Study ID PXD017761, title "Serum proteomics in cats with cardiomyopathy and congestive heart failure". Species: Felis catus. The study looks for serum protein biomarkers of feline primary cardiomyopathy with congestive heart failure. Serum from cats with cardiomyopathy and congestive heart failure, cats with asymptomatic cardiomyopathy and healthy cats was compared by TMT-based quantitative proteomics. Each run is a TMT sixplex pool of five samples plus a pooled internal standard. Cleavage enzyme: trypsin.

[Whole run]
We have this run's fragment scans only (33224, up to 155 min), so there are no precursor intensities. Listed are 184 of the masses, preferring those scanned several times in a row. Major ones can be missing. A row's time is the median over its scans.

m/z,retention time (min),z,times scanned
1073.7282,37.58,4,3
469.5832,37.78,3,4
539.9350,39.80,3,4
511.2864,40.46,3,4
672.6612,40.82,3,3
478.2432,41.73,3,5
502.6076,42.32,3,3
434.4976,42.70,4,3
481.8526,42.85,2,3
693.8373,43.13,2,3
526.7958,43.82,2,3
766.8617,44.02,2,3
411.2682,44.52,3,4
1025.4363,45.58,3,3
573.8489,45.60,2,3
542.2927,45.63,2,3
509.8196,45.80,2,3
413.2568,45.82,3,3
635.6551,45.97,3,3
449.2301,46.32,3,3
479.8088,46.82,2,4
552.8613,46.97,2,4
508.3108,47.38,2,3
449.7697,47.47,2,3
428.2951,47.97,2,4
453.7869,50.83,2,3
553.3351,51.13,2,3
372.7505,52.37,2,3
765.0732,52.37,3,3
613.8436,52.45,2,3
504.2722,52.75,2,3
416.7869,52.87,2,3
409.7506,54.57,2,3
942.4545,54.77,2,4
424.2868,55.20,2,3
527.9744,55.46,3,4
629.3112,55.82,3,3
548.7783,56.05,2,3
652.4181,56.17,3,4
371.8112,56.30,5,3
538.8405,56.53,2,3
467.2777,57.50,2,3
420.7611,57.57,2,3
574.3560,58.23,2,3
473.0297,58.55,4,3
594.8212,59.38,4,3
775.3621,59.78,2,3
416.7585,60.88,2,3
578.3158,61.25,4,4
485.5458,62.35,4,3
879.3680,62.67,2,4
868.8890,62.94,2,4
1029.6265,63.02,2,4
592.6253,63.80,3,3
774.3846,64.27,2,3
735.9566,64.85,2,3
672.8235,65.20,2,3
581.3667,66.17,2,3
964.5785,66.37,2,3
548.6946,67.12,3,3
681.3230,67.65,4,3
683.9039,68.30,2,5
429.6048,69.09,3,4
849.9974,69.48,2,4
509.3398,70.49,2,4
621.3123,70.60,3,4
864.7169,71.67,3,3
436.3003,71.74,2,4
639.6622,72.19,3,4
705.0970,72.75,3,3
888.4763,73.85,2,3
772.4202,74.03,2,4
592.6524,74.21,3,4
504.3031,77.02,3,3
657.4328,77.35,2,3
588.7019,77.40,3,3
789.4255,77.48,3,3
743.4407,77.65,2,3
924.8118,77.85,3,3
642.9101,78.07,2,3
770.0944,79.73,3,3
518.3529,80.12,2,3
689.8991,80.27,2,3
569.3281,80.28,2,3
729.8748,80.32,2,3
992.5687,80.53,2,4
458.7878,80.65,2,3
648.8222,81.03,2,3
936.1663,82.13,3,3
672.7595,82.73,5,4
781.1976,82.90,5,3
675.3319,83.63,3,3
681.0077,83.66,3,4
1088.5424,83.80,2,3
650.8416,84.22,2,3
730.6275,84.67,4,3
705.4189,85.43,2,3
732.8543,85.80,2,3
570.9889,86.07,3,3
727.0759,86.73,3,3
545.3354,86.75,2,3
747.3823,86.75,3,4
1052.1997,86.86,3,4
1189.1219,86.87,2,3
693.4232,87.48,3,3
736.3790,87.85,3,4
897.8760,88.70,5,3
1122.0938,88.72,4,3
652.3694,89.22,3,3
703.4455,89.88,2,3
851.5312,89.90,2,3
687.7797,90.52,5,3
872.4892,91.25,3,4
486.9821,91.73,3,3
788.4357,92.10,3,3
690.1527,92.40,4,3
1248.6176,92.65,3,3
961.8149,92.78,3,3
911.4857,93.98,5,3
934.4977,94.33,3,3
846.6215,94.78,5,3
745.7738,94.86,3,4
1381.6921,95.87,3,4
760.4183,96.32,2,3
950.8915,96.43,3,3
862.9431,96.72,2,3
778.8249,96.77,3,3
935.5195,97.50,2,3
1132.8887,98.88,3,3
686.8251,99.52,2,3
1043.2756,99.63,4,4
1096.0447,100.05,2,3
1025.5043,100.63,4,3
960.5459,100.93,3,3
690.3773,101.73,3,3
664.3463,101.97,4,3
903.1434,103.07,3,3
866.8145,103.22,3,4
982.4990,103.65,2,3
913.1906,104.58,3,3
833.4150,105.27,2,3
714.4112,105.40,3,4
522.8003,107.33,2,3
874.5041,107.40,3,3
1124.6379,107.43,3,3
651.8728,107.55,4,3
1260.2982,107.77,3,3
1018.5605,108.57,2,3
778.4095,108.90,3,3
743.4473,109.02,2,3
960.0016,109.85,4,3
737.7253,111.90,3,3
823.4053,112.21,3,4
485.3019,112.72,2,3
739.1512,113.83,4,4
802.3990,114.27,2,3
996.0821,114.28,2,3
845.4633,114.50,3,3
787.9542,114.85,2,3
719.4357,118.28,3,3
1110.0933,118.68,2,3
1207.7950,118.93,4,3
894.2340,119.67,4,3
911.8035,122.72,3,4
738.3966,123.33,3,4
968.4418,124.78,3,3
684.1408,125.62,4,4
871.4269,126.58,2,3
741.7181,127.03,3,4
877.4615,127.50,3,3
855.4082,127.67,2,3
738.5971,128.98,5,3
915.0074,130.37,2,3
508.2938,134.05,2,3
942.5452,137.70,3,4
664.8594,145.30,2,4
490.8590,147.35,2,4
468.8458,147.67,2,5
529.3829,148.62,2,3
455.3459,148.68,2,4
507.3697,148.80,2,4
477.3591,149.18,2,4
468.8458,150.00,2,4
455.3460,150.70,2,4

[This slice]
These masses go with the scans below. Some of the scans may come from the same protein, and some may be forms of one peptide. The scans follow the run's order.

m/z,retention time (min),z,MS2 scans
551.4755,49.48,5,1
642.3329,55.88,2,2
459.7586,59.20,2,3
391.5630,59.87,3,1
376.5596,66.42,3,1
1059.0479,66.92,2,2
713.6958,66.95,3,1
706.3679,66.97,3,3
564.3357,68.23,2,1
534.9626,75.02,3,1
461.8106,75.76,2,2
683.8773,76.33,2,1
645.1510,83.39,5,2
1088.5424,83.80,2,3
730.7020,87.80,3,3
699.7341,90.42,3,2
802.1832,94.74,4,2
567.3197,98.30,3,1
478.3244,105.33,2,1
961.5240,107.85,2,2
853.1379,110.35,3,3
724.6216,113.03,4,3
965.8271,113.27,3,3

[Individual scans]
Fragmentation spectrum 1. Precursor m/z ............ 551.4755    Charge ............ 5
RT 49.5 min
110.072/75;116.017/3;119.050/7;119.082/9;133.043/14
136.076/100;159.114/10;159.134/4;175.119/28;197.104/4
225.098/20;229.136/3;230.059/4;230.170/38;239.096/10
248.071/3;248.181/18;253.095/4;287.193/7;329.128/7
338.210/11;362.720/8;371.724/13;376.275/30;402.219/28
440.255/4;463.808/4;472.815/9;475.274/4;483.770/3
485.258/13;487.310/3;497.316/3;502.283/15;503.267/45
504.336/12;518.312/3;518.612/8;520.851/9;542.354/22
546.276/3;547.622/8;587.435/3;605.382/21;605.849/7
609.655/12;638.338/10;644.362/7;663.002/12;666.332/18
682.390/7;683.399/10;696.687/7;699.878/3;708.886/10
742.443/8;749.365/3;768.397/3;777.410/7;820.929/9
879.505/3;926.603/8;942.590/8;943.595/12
Peak identities: Imm-H 110.072 | Imm-C(cam) 133.043 | Imm-Y 136.076 | int(SH-CO) 197.104 | int(SH) 225.098 | int(C[Carbamidomethyl]S-H2O) 230.059 | whole tag 230.170 | int(C[Carbamidomethyl]S) 248.071 | b1 287.193 | y4-H2O(2+) 362.720 | y4(2+) 371.724 | y1 376.275 | b2 402.219 | y5(2+) 440.255 | a3 475.274 | y6(2+) 483.770 | b3-H2O 485.258 | y2-NH3 487.310 | b3 503.267 | y2 504.336 | y11(3+) 518.612 | y12(3+) 547.622 | y3 605.382 | y14(3+) 609.655 | a4 638.338 | y9(2+) 644.362 | y15(3+) 663.002 | b4 666.332 | y16(3+) 696.687 | y10-H2O(2+) 699.878 | y10(2+) 708.886 | y4 742.443 | b5-H2O 749.365 | y11-H2O(2+) 768.397 | y11(2+) 777.410 | y12(2+) 820.929 | y5 879.505
Shortlist:
1. [TMT6plex]-GN[Deamidated]TYTC[Carbamidomethyl]SVSHEALHSHHTQK[TMT6plex] 98%
Source protein: Ig-like domain-containing protein (A0ABI7Y1J8)

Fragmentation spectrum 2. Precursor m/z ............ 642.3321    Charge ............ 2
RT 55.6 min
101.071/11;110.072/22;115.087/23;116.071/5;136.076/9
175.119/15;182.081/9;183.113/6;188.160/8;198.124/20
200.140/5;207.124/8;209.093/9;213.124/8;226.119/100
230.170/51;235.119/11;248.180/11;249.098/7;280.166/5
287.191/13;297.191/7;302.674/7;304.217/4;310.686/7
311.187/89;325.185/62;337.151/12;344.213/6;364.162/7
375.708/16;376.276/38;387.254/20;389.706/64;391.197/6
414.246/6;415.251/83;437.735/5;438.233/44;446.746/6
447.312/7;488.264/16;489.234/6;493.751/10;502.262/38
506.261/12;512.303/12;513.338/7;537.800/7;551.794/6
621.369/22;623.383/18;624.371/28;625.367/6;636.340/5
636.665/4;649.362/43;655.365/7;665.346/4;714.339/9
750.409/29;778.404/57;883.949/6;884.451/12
Peak identities: Imm-Q 101.071 | Imm-H 110.072 | Imm-Y 136.076 | y1 182.081 | int(QP-CO) 198.124 | int(PH-CO) 207.124 | int(QP) 226.119 | whole tag 230.170 | int(PH) 235.119 | b1 287.191 | b4(2+) 325.185 | int(PHE) 364.162 | a2 387.254 | b5(2+) 389.706 | y3-H2O 391.197 | b2 415.251 | b6(2+) 438.233 | y4-NH3 489.234 | b7-NH3(2+) 493.751 | b7(2+) 502.262 | y4 506.261 | b3 512.303 | b8(2+) 551.794 | a4 621.369 | b4 649.362 | a5 750.409 | b5 778.404
Shortlist:
1. [TMT6plex]-GQPHEPQVY 99%
Source protein: Ig-like domain-containing protein (A0ABI7Y1J8)

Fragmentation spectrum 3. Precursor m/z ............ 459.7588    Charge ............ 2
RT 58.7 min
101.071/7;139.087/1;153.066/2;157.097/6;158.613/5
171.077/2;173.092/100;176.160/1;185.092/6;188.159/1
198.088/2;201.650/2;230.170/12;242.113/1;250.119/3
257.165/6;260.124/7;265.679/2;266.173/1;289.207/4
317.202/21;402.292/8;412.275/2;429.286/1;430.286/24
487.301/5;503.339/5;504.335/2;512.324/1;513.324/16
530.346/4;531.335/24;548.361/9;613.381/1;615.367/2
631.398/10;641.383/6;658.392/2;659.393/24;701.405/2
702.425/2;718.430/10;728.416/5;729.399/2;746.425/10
Peak identities: Imm-Q 101.071 | int(SP-CO) 157.097 | y2 173.092 | int(SP) 185.092 | whole tag 230.170 | y3-H2O 242.113 | y3 260.124 | a1 289.207 | b1 317.202 | a2 402.292 | b2-H2O 412.275 | b2 430.286 | a3 503.339 | b3-H2O 513.324 | b3 531.335 | a4 631.398 | b4-H2O 641.383 | b4 659.393 | a5 718.430 | b5-H2O 728.416 | b5-NH3 729.399 | b5 746.425
Shortlist:
1. [TMT6plex]-SLTQSPG 95%
Source protein: Ig-like domain-containing protein (A0ABI7Y1J8)

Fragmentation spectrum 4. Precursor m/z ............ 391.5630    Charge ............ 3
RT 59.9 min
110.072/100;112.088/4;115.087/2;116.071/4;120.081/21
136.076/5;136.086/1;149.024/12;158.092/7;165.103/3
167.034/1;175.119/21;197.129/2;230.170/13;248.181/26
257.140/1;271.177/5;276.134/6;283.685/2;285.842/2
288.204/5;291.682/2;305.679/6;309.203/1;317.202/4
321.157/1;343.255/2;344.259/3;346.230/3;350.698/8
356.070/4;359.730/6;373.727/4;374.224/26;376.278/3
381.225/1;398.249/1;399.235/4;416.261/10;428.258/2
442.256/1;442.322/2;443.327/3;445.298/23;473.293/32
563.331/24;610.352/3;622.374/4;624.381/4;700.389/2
Peak identities: Imm-H 110.072 | Imm-R-NH3 112.088 | Imm-F 120.081 | y1-NH3 158.092 | y1 175.119 | whole tag 230.170 | y2-NH3 271.177 | int(FQ) 276.134 | y2 288.204 | b4(2+) 305.679 | b1 317.202 | a2 346.230 | y5(2+) 350.698 | b2 374.224 | y3-H2O 398.249 | y3-NH3 399.235 | y3 416.261 | a3 445.298 | b3 473.293 | y4 563.331 | b4 610.352 | y5 700.389
Shortlist:
1. [TMT6plex]-SGVHFQLR 99%
Source protein: Ig-like domain-containing protein (A1BG, A0ABI8APP3)

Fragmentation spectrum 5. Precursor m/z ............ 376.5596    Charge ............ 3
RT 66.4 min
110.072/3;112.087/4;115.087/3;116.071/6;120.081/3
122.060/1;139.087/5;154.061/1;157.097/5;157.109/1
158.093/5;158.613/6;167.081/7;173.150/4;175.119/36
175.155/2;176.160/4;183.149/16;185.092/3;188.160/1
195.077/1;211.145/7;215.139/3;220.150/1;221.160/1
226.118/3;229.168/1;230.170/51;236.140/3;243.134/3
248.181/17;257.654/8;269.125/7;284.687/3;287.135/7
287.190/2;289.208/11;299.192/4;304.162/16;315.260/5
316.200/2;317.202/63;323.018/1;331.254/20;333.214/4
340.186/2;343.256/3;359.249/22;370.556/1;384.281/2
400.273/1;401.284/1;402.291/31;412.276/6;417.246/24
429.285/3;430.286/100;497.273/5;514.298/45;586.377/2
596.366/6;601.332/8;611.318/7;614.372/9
Peak identities: Imm-R-NH3 112.087 | int(PS-CO) 157.097 | y1-H2O 157.109 | y1-NH3 158.093 | int(PS-H2O) 167.081 | y1 175.119 | int(LP-CO) 183.149 | int(PS) 185.092 | int(LP) 211.145 | int(IE-CO) 215.139 | whole tag 230.170 | int(IE) 243.134 | y4(2+) 257.654 | y2-NH3 287.135 | a1 289.208 | y2 304.162 | b1 317.202 | int(PIE) 340.186 | precursor-H2O(3+) 370.556 | a2 402.291 | b2-H2O 412.276 | y3 417.246 | b2 430.286 | y4-NH3 497.273 | y4 514.298 | a4 586.377 | b4-H2O 596.366 | y5 601.332 | b4 614.372
Shortlist:
1. [TMT6plex]-SLPSPIER 99%
Source protein: Ig-like domain-containing protein (A0ABI7Y1J8)

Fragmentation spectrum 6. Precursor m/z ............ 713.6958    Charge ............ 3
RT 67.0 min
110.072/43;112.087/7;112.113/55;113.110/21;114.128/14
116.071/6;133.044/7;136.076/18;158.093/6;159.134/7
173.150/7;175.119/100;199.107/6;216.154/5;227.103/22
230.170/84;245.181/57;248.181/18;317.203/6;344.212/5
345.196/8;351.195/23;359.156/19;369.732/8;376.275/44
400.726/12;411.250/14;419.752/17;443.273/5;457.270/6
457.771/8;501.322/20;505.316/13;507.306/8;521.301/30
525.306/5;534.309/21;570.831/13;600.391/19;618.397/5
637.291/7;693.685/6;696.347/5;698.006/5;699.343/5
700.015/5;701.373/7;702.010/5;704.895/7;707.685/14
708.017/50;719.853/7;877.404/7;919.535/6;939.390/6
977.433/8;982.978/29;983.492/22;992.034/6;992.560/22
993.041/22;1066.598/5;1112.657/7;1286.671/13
Peak identities: Imm-R-NH3 112.087 | y1-NH3 158.093 | y1 175.119 | whole tag 230.170 | b4(2+) 351.195 | b5(2+) 400.726 | b6(2+) 457.270 | b7(2+) 521.301 | b8(2+) 570.831 | b4 701.373 | precursor-H2O(3+) 707.685 | precursor-NH3(3+) 708.017 | y13(2+) 719.853 | y16(2+) 877.404 | b16(2+) 982.978
Shortlist:
1. [TMT6plex]-RGEEVLQVPMSSTSPDR with a sodium ion in place of a proton (+21.982 Da); the site is not settled 40%
Source protein: Ig-like domain-containing protein (A1BG, A0ABI8APP3), if the peptide is right

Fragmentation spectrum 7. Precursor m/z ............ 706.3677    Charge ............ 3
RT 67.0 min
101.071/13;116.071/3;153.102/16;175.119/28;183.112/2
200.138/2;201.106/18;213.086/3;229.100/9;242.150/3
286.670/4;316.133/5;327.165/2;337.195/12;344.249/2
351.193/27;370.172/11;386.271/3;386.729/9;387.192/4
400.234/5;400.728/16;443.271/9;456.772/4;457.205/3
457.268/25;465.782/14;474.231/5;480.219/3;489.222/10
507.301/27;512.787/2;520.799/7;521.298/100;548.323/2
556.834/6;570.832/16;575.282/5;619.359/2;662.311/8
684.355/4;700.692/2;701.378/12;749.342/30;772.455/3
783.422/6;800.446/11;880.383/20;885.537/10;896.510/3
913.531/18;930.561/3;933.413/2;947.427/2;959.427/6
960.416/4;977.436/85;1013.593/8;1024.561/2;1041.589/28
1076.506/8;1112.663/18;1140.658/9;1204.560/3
Peak identities: Imm-Q 101.071 | y1 175.119 | int(PM-CO) 201.106 | int(PD) 213.086 | int(PM) 229.100 | int(LQ) 242.150 | b3(2+) 286.670 | int(PMS) 316.133 | b4(2+) 351.193 | y3-NH3 370.172 | b1 386.271 | b5(2+) 400.728 | y4-NH3 457.205 | b6(2+) 457.268 | y4 474.231 | y9-H2O(2+) 480.219 | y9(2+) 489.222 | b7-NH3(2+) 512.787 | b7(2+) 521.298 | b8(2+) 570.832 | y5 575.282 | b9(2+) 619.359 | y6 662.311 | b4-NH3 684.355 | precursor-NH3(3+) 700.692 | b4 701.378 | y7 749.342 | a5 772.455 | b5-NH3 783.422 | b5 800.446 | y8 880.383 | a6 885.537 | b6-NH3 896.510 | b6 913.531 | y9-H2O 959.427 | y9-NH3 960.416 | y9 977.436 | a7 1013.593 | b7-NH3 1024.561 | b7 1041.589 | y10 1076.506 | a8 1112.663 | b8 1140.658 | y11 1204.560
Shortlist:
1. [TMT6plex]-RGEEVLQVPMSSTSPDR 99%
Source protein: Ig-like domain-containing protein (A1BG, A0ABI8APP3)

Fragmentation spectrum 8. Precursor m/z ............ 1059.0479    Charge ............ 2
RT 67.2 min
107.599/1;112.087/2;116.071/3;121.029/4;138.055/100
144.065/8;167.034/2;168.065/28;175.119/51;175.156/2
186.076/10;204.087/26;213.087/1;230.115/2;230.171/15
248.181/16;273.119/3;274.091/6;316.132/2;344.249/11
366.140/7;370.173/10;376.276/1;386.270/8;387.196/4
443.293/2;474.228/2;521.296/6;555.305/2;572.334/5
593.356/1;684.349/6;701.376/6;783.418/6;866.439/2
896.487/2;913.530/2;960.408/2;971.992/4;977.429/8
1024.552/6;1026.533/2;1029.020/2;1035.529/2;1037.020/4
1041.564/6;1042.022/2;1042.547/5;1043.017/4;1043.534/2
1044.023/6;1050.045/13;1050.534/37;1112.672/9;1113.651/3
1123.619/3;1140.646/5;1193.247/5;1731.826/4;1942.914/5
Same neutral mass as scan 7, at another charge and at about the same time. Shared peaks include scan 7's b1, b4, b6, b8, y1, y4 and y9.
Peak identities: Imm-R-NH3 112.087 | y1 175.119 | whole tag 230.171 | y2-NH3 273.119 | int(PMS) 316.132 | y3-NH3 370.173 | b1 386.270 | y3 387.196 | b2 443.293 | y4 474.228 | b3-NH3 555.305 | b3 572.334 | b4-NH3 684.349 | b4 701.376 | b5-NH3 783.418 | b6-NH3 896.487 | b6 913.530 | y9-NH3 960.408 | b16(2+) 971.992 | y9 977.429 | b7-NH3 1024.552 | precursor-H2O(2+) 1050.045 | precursor-NH3(2+) 1050.534 | b8-NH3 1123.619 | b8 1140.646 | y16 1731.826
Shortlist:
1. [TMT6plex]-RGEEVLQVPMSSTSPDR 99%
Source protein: Ig-like domain-containing protein (A1BG, A0ABI8APP3)

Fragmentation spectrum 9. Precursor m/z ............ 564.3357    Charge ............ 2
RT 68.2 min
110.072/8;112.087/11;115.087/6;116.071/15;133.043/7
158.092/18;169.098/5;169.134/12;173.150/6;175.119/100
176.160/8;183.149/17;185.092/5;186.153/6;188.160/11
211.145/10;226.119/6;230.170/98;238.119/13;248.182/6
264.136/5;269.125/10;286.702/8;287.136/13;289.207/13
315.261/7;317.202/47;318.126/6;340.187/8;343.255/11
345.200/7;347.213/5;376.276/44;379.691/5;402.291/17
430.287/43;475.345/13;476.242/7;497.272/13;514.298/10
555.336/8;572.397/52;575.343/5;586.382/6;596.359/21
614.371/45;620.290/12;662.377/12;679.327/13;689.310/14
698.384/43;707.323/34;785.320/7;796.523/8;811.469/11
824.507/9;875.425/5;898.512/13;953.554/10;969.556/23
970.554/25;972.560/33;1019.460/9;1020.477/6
The same neutral mass as scan 5, at another charge, but 2 min later. Recurring here: that scan's b1, b2, b4, y1 and y4.
Peak identities: Imm-R-NH3 112.087 | y1-NH3 158.092 | y1 175.119 | whole tag 230.170 | y2-NH3 287.136 | a1 289.207 | b1 317.202 | int(PIE) 340.187 | a2 402.291 | b2 430.287 | y4-NH3 497.272 | y4 514.298 | b4-H2O 596.359 | b4 614.371 | y6 698.384 | y7 811.469 | b6 824.507 | b7 953.554
Shortlist:
1. [TMT6plex]-SLPSPIER 95%
Source protein: Ig-like domain-containing protein (A0ABI7Y1J8)

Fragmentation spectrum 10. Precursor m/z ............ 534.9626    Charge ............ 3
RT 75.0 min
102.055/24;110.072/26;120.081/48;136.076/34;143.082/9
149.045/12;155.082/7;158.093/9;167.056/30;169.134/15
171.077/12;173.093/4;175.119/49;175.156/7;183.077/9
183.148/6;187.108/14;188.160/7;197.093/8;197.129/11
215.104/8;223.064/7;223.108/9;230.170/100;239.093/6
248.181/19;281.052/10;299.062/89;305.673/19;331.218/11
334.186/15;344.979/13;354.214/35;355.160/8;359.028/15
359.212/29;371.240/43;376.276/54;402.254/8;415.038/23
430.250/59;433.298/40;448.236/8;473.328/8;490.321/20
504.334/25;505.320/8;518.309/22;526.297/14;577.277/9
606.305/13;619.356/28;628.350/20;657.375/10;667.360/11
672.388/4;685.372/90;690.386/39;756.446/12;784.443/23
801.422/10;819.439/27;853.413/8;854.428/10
Peak identities: Imm-E 102.055 | Imm-F 120.081 | int(AT-H2O) 155.082 | y1-NH3 158.093 | int(PV-CO) 169.134 | int(AT) 173.093 | y1 175.119 | int(PV) 197.129 | whole tag 230.170 | a1 331.218 | y3-NH3 354.214 | b1 359.212 | y3 371.240 | a2 402.254 | b2 430.250 | y4 518.309 | y5 619.356 | b4 628.350 | a5 657.375 | b5-H2O 667.360 | y6-H2O 672.388 | b5 685.372 | a6 756.446 | b6 784.443 | y7-H2O 801.422 | y7 819.439
Shortlist:
1. [TMT6plex]-EAPTGVEATFPVR 99%
Source protein: Ig-like domain-containing protein (A1BG, A0ABI8APP3)

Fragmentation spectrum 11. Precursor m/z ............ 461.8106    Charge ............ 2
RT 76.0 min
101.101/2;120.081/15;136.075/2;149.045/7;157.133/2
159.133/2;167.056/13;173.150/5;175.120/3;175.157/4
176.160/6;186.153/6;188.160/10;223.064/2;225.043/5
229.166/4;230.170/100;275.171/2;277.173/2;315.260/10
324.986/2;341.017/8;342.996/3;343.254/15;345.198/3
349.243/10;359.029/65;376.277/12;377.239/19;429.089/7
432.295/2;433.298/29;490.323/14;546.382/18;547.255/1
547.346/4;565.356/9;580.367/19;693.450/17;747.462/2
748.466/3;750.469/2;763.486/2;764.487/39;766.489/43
Peak identities: none made
Shortlist: no confident match

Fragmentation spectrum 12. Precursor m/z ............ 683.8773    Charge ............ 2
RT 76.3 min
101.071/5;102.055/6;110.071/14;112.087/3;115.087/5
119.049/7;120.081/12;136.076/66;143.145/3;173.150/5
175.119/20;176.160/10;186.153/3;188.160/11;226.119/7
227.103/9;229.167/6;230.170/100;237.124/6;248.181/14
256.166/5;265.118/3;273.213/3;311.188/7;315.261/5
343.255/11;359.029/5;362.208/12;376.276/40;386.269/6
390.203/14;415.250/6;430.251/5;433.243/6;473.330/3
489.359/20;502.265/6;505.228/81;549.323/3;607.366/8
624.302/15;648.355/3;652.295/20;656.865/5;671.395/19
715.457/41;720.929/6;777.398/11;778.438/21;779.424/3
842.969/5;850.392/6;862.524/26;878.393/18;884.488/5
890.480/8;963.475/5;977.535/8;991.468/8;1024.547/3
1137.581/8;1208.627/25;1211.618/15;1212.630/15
Peak identities: Imm-E 102.055 | Imm-F 120.081 | whole tag 230.170 | a1 362.208 | y1 376.276 | b1 390.203 | y2 489.359 | b2 505.228 | a3 624.302 | b3 652.295 | y4 715.457 | a5 850.392 | y5 862.524 | b5 878.393 | a6 963.475 | b6 991.468
Shortlist:
1. [TMT6plex]-C[Carbamidomethyl]DFPEIK[TMT6plex] 95%
Source protein: Sushi domain-containing protein (A0ABI7ZLC8)

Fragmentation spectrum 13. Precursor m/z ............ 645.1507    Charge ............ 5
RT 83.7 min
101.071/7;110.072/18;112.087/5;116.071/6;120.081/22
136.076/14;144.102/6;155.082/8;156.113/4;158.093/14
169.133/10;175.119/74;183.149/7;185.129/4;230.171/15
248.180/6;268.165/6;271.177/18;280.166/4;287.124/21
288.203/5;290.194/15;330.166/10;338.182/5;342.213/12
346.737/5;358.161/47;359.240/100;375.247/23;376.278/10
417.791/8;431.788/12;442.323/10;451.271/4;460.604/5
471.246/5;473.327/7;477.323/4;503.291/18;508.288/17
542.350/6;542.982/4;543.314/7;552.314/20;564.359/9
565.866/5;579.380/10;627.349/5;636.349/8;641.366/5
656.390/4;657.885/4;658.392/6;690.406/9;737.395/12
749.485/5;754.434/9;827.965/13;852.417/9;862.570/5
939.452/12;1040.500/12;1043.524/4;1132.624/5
Peak identities: Imm-Q 101.071 | Imm-H 110.072 | Imm-R-NH3 112.087 | Imm-F 120.081 | Imm-Y 136.076 | y1-NH3 158.093 | y1 175.119 | whole tag 230.171 | int(GLP) 268.165 | b3(2+) 290.194 | y2 338.182 | b4(2+) 346.737 | b5(2+) 375.247 | b6(2+) 431.788 | b2 442.323 | y3 451.271 | y4 508.288 | b3 579.380 | y5 636.349 | y6 737.395 | b5 749.485 | y7 852.417 | b6 862.570 | y8 939.452 | y9 1040.500
Shortlist:
1. [TMT6plex]-LVHLGLPAM[Oxidation]EHQFPLGPVTSDTQGLYR 85%
Source protein: Ig-like domain-containing protein (A1BG, A0ABI8APP3)

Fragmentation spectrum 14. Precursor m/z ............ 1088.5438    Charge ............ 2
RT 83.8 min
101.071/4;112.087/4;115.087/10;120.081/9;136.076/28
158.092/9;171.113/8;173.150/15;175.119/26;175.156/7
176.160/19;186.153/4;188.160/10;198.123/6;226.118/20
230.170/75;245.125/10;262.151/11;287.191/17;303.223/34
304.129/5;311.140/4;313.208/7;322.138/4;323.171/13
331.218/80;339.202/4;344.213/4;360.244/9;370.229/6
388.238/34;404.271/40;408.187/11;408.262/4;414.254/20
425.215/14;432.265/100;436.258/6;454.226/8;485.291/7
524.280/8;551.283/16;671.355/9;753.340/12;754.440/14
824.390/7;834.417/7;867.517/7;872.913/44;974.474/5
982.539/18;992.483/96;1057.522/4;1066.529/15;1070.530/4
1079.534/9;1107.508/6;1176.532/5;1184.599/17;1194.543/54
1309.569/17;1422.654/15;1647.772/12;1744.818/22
Peak identities: Imm-Q 101.071 | Imm-R-NH3 112.087 | Imm-F 120.081 | Imm-Y 136.076 | y1-NH3 158.092 | y1 175.119 | int(PQ-CO) 198.123 | int(PQ) 226.118 | whole tag 230.170 | y2-NH3 245.125 | y2 262.151 | a1 303.223 | int(GTY-H2O) 304.129 | int(YF) 311.140 | int(GTY) 322.138 | int(PPQ) 323.171 | b1 331.218 | int(PQL) 339.202 | a2 404.271 | y3-NH3 408.187 | b2-H2O 414.254 | y3 425.215 | b2 432.265 | int(PPQL) 436.258 | int(PQLD) 454.226 | y4 524.280 | int(PPQLD) 551.283 | y5 671.355 | y14(2+) 824.390 | y6 834.417 | b6 867.517 | y15(2+) 872.913 | y8-H2O 974.474 | b7 982.539 | y8 992.483 | precursor-H2O(2+) 1079.534 | y9 1107.508 | y10-H2O 1176.532 | b9 1184.599 | y10 1194.543 | y11 1309.569 | y12 1422.654 | y14 1647.772 | y15 1744.818
Shortlist:
1. [TMT6plex]-TTPPQLDSDGTYFVYSR 99%
Source protein: Ig-like domain-containing protein (A0ABI7Y1J8)

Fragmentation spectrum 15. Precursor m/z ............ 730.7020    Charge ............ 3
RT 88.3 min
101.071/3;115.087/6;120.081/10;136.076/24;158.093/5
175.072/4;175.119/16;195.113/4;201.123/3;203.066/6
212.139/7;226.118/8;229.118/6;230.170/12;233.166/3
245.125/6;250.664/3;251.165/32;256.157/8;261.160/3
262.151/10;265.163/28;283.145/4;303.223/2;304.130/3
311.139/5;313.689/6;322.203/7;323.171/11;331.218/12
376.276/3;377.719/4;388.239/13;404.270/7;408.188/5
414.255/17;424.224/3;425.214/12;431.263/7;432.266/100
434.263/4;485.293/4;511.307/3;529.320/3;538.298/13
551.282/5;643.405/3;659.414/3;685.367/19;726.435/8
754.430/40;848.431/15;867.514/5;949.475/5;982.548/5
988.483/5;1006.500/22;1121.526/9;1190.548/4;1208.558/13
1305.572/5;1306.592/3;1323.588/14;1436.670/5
Peak identities: none made
Shortlist: not identified

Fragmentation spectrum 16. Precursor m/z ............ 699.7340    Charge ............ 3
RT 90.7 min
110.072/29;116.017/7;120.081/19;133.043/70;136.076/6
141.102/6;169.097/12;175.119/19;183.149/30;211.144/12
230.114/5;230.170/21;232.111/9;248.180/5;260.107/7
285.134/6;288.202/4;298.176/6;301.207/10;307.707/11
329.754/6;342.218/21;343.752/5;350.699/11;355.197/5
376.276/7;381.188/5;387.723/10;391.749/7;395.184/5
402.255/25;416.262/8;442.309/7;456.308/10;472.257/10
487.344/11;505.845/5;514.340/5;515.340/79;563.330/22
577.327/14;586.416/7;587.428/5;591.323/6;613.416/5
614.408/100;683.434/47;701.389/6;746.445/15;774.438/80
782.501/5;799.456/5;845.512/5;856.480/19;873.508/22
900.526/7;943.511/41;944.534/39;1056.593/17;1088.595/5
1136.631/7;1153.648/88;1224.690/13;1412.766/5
Against scan 4, this peptide measures about 924.51 Da heavier. Recurring here: scan 4's y1, y2, y3, y4 and y5(2+).
Peak identities: Imm-H 110.072 | Imm-F 120.081 | Imm-C(cam) 133.043 | int(AP-CO) 141.102 | int(AP) 169.097 | y1 175.119 | int(PL-CO) 183.149 | int(PL) 211.144 | whole tag 230.170 | int(VC[Carbamidomethyl]-CO) 232.111 | int(VC[Carbamidomethyl]) 260.107 | int(HF) 285.134 | y2 288.202 | int(PLS) 298.176 | b1 301.207 | y5(2+) 350.699 | int(PLSG) 355.197 | int(SGVH) 381.188 | b2 402.255 | y3 416.262 | y8(2+) 472.257 | a3 487.344 | b3 515.340 | y4 563.330 | y10(2+) 577.327 | a4 586.416 | int(PLSGVH) 591.323 | b4 614.408 | a5 746.445 | b5 774.438 | y6 799.456 | a6 845.512 | y7 856.480 | b6 873.508 | y8 943.511 | y9 1056.593 | y10-NH3 1136.631 | y10 1153.648 | y11 1224.690
Shortlist:
1. [TMT6plex]-ATLVC[Carbamidomethyl]VAPLSGVHFQLR 99%
Source protein: Ig-like domain-containing protein (A1BG, A0ABI8APP3)

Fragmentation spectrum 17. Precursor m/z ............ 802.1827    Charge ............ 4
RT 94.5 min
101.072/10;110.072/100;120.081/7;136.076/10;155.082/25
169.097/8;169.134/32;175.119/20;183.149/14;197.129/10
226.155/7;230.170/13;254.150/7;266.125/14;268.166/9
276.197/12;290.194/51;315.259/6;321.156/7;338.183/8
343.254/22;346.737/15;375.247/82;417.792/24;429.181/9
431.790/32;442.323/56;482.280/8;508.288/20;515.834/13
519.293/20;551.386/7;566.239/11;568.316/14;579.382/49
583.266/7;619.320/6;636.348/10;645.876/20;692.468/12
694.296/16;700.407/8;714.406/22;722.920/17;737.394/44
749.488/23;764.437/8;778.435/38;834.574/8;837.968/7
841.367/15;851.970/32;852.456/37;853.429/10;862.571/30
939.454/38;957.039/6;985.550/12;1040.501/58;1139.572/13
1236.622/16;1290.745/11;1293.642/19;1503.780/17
Compared with scan 13, this peptide measures about 16.02 Da lighter. Shared peaks include scan 13's b6(2+), y1, y2, y4, y5, y6, y8 and y9.
Peak identities: Imm-Q 101.072 | Imm-H 110.072 | Imm-F 120.081 | Imm-Y 136.076 | int(GP) 155.082 | int(PA) 169.097 | int(PV-CO) 169.134 | y1 175.119 | int(PV) 197.129 | whole tag 230.170 | int(GPV) 254.150 | int(HQ) 266.125 | int(GLP) 268.166 | b3(2+) 290.194 | a1 315.259 | y2-NH3 321.156 | y2 338.183 | b1 343.254 | b4(2+) 346.737 | b5(2+) 375.247 | int(PAME) 429.181 | b6(2+) 431.790 | b2 442.323 | y4 508.288 | b8(2+) 515.834 | b12(3+) 519.293 | a3 551.386 | int(PAMEH) 566.239 | b13(3+) 568.316 | b3 579.382 | y5-NH3 619.320 | y5 636.348 | b10(2+) 645.876 | b4 692.468 | int(PAMEHQ) 694.296 | b11(2+) 714.406 | y6 737.394 | b5 749.488 | b12(2+) 778.435 | a6 834.574 | b13(2+) 851.970 | b6 862.571 | y8 939.454 | b15(2+) 957.039 | b16(2+) 985.550 | y9 1040.501 | y10 1139.572 | y11 1236.622 | b10 1290.745 | y12 1293.642 | y14 1503.780
Shortlist:
1. [TMT6plex]-LVHLGLPAMEHQFPLGPVTSDTQGLYR 99%
Source protein: Ig-like domain-containing protein (A1BG, A0ABI8APP3)

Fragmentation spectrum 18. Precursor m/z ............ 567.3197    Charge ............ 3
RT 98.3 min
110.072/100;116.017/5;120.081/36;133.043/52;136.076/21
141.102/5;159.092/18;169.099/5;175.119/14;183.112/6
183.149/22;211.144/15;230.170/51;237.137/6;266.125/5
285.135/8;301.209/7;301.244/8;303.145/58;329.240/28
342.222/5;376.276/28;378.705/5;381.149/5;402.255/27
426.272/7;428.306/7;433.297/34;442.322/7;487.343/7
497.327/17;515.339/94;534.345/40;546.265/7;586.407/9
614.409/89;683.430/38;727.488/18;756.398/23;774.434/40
Against scan 16, the neutral mass is about 397.24 Da lighter. Recurring here: scan 16's b1, b2, b3, b4 and b5. Shifted by that mass, divided by the ion's charge: scan 16's y8 to 546.265 (y5 here), y10 to 756.398 (y7 here), y10(2+) to 378.705 (y7(2+) here).
Peak identities: Imm-H 110.072 | Imm-F 120.081 | Imm-C(cam) 133.043 | int(AP-CO) 141.102 | int(AP) 169.099 | int(PL-CO) 183.149 | int(PL) 211.144 | whole tag 230.170 | int(VH) 237.137 | y2-H2O 285.135 | b1 301.209 | y2 303.145 | y7(2+) 378.705 | b2 402.255 | a3 487.343 | b3-H2O 497.327 | b3 515.339 | y5 546.265 | b4 614.409 | y7 756.398 | b5 774.434
Shortlist:
1. [TMT6plex]-ATLVC[Carbamidomethyl]VAPLSGVHF 99%
Source protein: Ig-like domain-containing protein (A1BG, A0ABI8APP3)

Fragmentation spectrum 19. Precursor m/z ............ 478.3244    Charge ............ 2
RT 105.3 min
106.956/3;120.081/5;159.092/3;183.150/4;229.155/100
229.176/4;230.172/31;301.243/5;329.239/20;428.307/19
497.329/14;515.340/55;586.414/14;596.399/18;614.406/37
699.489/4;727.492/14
Peak identities: y2 229.155 | whole tag 230.172 | a1 301.243 | b1 329.239 | b2 428.307 | b3-H2O 497.329 | b3 515.340 | a4 586.414 | b4-H2O 596.399 | b4 614.406 | b5 727.492
Shortlist:
1. [TMT6plex]-VVSVLPI 98%
Source protein: Ig-like domain-containing protein (A0ABI7Y1J8)

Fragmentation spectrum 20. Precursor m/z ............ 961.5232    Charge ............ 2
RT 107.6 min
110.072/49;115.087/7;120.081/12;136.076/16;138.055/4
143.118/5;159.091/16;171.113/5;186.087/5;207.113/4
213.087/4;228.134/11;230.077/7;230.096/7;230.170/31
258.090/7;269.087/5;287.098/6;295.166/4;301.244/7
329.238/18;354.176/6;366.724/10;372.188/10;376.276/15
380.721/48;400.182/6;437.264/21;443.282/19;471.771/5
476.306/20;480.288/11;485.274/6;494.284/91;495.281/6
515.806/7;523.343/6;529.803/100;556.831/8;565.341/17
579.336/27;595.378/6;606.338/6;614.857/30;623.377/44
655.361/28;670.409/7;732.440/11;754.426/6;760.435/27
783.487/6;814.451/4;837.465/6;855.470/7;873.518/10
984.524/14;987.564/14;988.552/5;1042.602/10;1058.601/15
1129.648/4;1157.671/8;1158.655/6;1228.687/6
Peak identities: Imm-H 110.072 | Imm-F 120.081 | Imm-Y 136.076 | int(GGL) 228.134 | int(GDG) 230.077 | whole tag 230.170 | int(GDGG) 287.098 | y2 295.166 | a1 301.244 | b1 329.238 | b2 476.306 | b8(2+) 579.336 | a3 595.378 | b9-NH3(2+) 606.338 | b9(2+) 614.857 | b3 623.377 | a4 732.440 | b4 760.435 | b14(2+) 814.451 | b5 873.518 | b6 987.564 | b7 1058.601 | b8 1157.671
Shortlist:
1. [TMT6plex]-VFFHLNAVALGDGGLY 99%
Source protein: Ig-like domain-containing protein (A1BG, A0ABI8APP3)

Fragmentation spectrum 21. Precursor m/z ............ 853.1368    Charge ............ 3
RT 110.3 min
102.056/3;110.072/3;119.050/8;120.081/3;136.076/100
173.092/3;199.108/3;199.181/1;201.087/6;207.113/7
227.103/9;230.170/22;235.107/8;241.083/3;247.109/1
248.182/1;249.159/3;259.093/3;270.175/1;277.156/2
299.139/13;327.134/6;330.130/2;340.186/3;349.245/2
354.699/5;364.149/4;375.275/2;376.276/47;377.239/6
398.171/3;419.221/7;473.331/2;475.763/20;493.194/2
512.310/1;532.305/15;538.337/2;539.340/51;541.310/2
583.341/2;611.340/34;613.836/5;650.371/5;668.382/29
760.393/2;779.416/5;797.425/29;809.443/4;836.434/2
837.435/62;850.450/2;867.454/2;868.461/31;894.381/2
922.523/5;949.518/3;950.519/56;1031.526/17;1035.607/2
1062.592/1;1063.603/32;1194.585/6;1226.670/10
Peak identities: none made
Shortlist: no peptide assigned

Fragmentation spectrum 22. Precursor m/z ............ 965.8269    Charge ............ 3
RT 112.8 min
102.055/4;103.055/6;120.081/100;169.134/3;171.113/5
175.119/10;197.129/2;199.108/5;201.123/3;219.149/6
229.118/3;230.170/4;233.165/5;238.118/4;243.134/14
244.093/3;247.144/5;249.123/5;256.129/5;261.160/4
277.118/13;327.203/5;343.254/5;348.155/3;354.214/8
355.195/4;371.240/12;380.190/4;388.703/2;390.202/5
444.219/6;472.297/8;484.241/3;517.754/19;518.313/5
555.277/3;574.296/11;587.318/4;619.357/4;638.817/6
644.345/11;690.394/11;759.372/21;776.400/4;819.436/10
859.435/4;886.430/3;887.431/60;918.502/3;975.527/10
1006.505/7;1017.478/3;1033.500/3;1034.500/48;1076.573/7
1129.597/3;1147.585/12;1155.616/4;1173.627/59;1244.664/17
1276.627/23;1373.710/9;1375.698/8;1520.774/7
Against scan 10, this peptide measures about 1292.59 Da heavier. Recurring here: scan 10's y1, y3, y4, y5 and y7.
Peak identities: Imm-E 102.055 | Imm-F 120.081 | int(PV-CO) 169.134 | int(PT-CO) 171.113 | y1 175.119 | int(PV) 197.129 | int(PT) 199.108 | int(EV-CO) 201.123 | int(VF-CO) 219.149 | int(EV) 229.118 | whole tag 230.170 | int(FL-CO) 233.165 | int(PTG-H2O) 238.118 | int(LE) 243.134 | int(DQ) 244.093 | int(VF) 247.144 | int(TF) 249.123 | int(PTG) 256.129 | int(FL) 261.160 | int(FE) 277.118 | b1 343.254 | int(FEA) 348.155 | y3-NH3 354.214 | int(PTGV) 355.195 | y3 371.240 | int(FLE) 390.202 | b2 472.297 | int(PTGVE) 484.241 | y4 518.313 | int(PTGVEA) 555.277 | y11(2+) 587.318 | y5 619.357 | b4 644.345 | y6 690.394 | b5 759.372 | y7 819.436 | a6 859.435 | b6 887.431 | y8 918.502 | y9 975.527 | a7 1006.505 | b7-NH3 1017.478 | b7 1034.500 | y10 1076.573 | b8 1147.585 | y11-H2O 1155.616 | y11 1173.627 | y12 1244.664 | b9 1276.627 | y13 1373.710 | b10 1375.698 | y14 1520.774
Shortlist:
1. [TMT6plex]-LEGDDQFLEVFEAPTGVEATFPVR 99%
Source protein: Ig-like domain-containing protein (A1BG, A0ABI8APP3)

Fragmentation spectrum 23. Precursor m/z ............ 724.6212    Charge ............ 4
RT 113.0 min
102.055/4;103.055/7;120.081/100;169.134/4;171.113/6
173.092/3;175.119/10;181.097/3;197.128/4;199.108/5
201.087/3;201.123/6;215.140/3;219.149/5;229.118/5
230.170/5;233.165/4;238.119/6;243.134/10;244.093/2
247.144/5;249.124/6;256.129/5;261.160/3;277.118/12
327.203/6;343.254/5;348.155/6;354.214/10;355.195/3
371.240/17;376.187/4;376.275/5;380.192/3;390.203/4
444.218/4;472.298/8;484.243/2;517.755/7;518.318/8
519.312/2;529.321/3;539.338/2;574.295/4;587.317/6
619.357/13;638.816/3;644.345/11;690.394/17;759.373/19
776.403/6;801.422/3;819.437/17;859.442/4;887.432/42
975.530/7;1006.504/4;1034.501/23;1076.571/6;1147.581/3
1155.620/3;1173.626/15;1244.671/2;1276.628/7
Same neutral mass as scan 22, in a different charge state and at about the same time. The peaks in common include scan 22's y5, y6, y7, y9, y10, y11, y11(2+) and y12.
Peak identities: Imm-E 102.055 | Imm-F 120.081 | int(PV-CO) 169.134 | int(PT-CO) 171.113 | int(AT) 173.092 | y1 175.119 | int(PT-H2O) 181.097 | int(PV) 197.128 | int(PT) 199.108 | int(EA) 201.087 | int(EV-CO) 201.123 | int(LE-CO) 215.140 | int(VF-CO) 219.149 | int(EV) 229.118 | whole tag 230.170 | int(FL-CO) 233.165 | int(PTG-H2O) 238.119 | int(LE) 243.134 | int(DQ) 244.093 | int(VF) 247.144 | int(TF) 249.124 | int(PTG) 256.129 | int(FL) 261.160 | int(FE) 277.118 | b1 343.254 | int(FEA) 348.155 | y3-NH3 354.214 | int(PTGV) 355.195 | y3 371.240 | int(EVF) 376.187 | int(FLE) 390.203 | b2 472.298 | int(PTGVE) 484.243 | b3 529.321 | y11(2+) 587.317 | y5 619.357 | b4 644.345 | y6 690.394 | b5 759.373 | y7-H2O 801.422 | y7 819.437 | a6 859.442 | b6 887.432 | y9 975.530 | a7 1006.504 | b7 1034.501 | y10 1076.571 | b8 1147.581 | y11-H2O 1155.620 | y11 1173.626 | y12 1244.671 | b9 1276.628
Shortlist:
1. [TMT6plex]-LEGDDQFLEVFEAPTGVEATFPVR 99%
Source protein: Ig-like domain-containing protein (A1BG, A0ABI8APP3)

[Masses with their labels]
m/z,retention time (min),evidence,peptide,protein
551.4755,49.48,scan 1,[TMT6plex]-GN[Deamidated]TYTC[Carbamidomethyl]SVSHEALHSHHTQK[TMT6plex],Ig-like domain-containing protein (A0ABI7Y1J8)
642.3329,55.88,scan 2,[TMT6plex]-GQPHEPQVY,Ig-like domain-containing protein (A0ABI7Y1J8)
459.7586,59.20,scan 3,[TMT6plex]-SLTQSPG,Ig-like domain-containing protein (A0ABI7Y1J8)
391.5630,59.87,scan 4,[TMT6plex]-SGVHFQLR,A1BG
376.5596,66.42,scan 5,[TMT6plex]-SLPSPIER,Ig-like domain-containing protein (A0ABI7Y1J8)
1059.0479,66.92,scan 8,[TMT6plex]-RGEEVLQVPMSSTSPDR,A1BG
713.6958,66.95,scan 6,"[TMT6plex]-RGEEVLQVPMSSTSPDR plus a sodium ion in place of a proton (+21.982 Da), site not determined (only a guess)","A1BG, if the peptide is right"
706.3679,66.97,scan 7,[TMT6plex]-RGEEVLQVPMSSTSPDR,A1BG
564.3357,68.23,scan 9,[TMT6plex]-SLPSPIER,Ig-like domain-containing protein (A0ABI7Y1J8)
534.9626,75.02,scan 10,[TMT6plex]-EAPTGVEATFPVR,A1BG
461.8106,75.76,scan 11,unassigned,-
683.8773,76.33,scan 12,[TMT6plex]-C[Carbamidomethyl]DFPEIK[TMT6plex],Sushi domain-containing protein (A0ABI7ZLC8)
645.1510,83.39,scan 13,[TMT6plex]-LVHLGLPAM[Oxidation]EHQFPLGPVTSDTQGLYR,A1BG
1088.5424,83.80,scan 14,[TMT6plex]-TTPPQLDSDGTYFVYSR,Ig-like domain-containing protein (A0ABI7Y1J8)
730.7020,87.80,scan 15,unassigned,-
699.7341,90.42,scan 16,[TMT6plex]-ATLVC[Carbamidomethyl]VAPLSGVHFQLR,A1BG
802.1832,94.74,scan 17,[TMT6plex]-LVHLGLPAMEHQFPLGPVTSDTQGLYR,A1BG
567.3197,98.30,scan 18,[TMT6plex]-ATLVC[Carbamidomethyl]VAPLSGVHF,A1BG
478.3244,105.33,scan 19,[TMT6plex]-VVSVLPI,Ig-like domain-containing protein (A0ABI7Y1J8)
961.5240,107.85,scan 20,[TMT6plex]-VFFHLNAVALGDGGLY,A1BG
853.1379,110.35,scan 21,unassigned,-
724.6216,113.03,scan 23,[TMT6plex]-LEGDDQFLEVFEAPTGVEATFPVR,A1BG
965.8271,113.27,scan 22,[TMT6plex]-LEGDDQFLEVFEAPTGVEATFPVR,A1BG

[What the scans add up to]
- Scans 1, 2, 3, 5, 9, 14 and 19: 6 peptides of Ig-like domain-containing protein (A0ABI7Y1J8). These scans cover residues 324-330, 349-356, 363-371, 417-433 and 444-470 of its 471 residues.
- Scans 4, 7, 8, 10, 13, 16, 17, 18, 20, 22 and 23: 8 peptides of Ig-like domain-containing protein (A1BG, A0ABI8APP3). These scans cover residues 69-95, 155-178 and 232-281 of its 503 residues. Scan 6 may belong here too.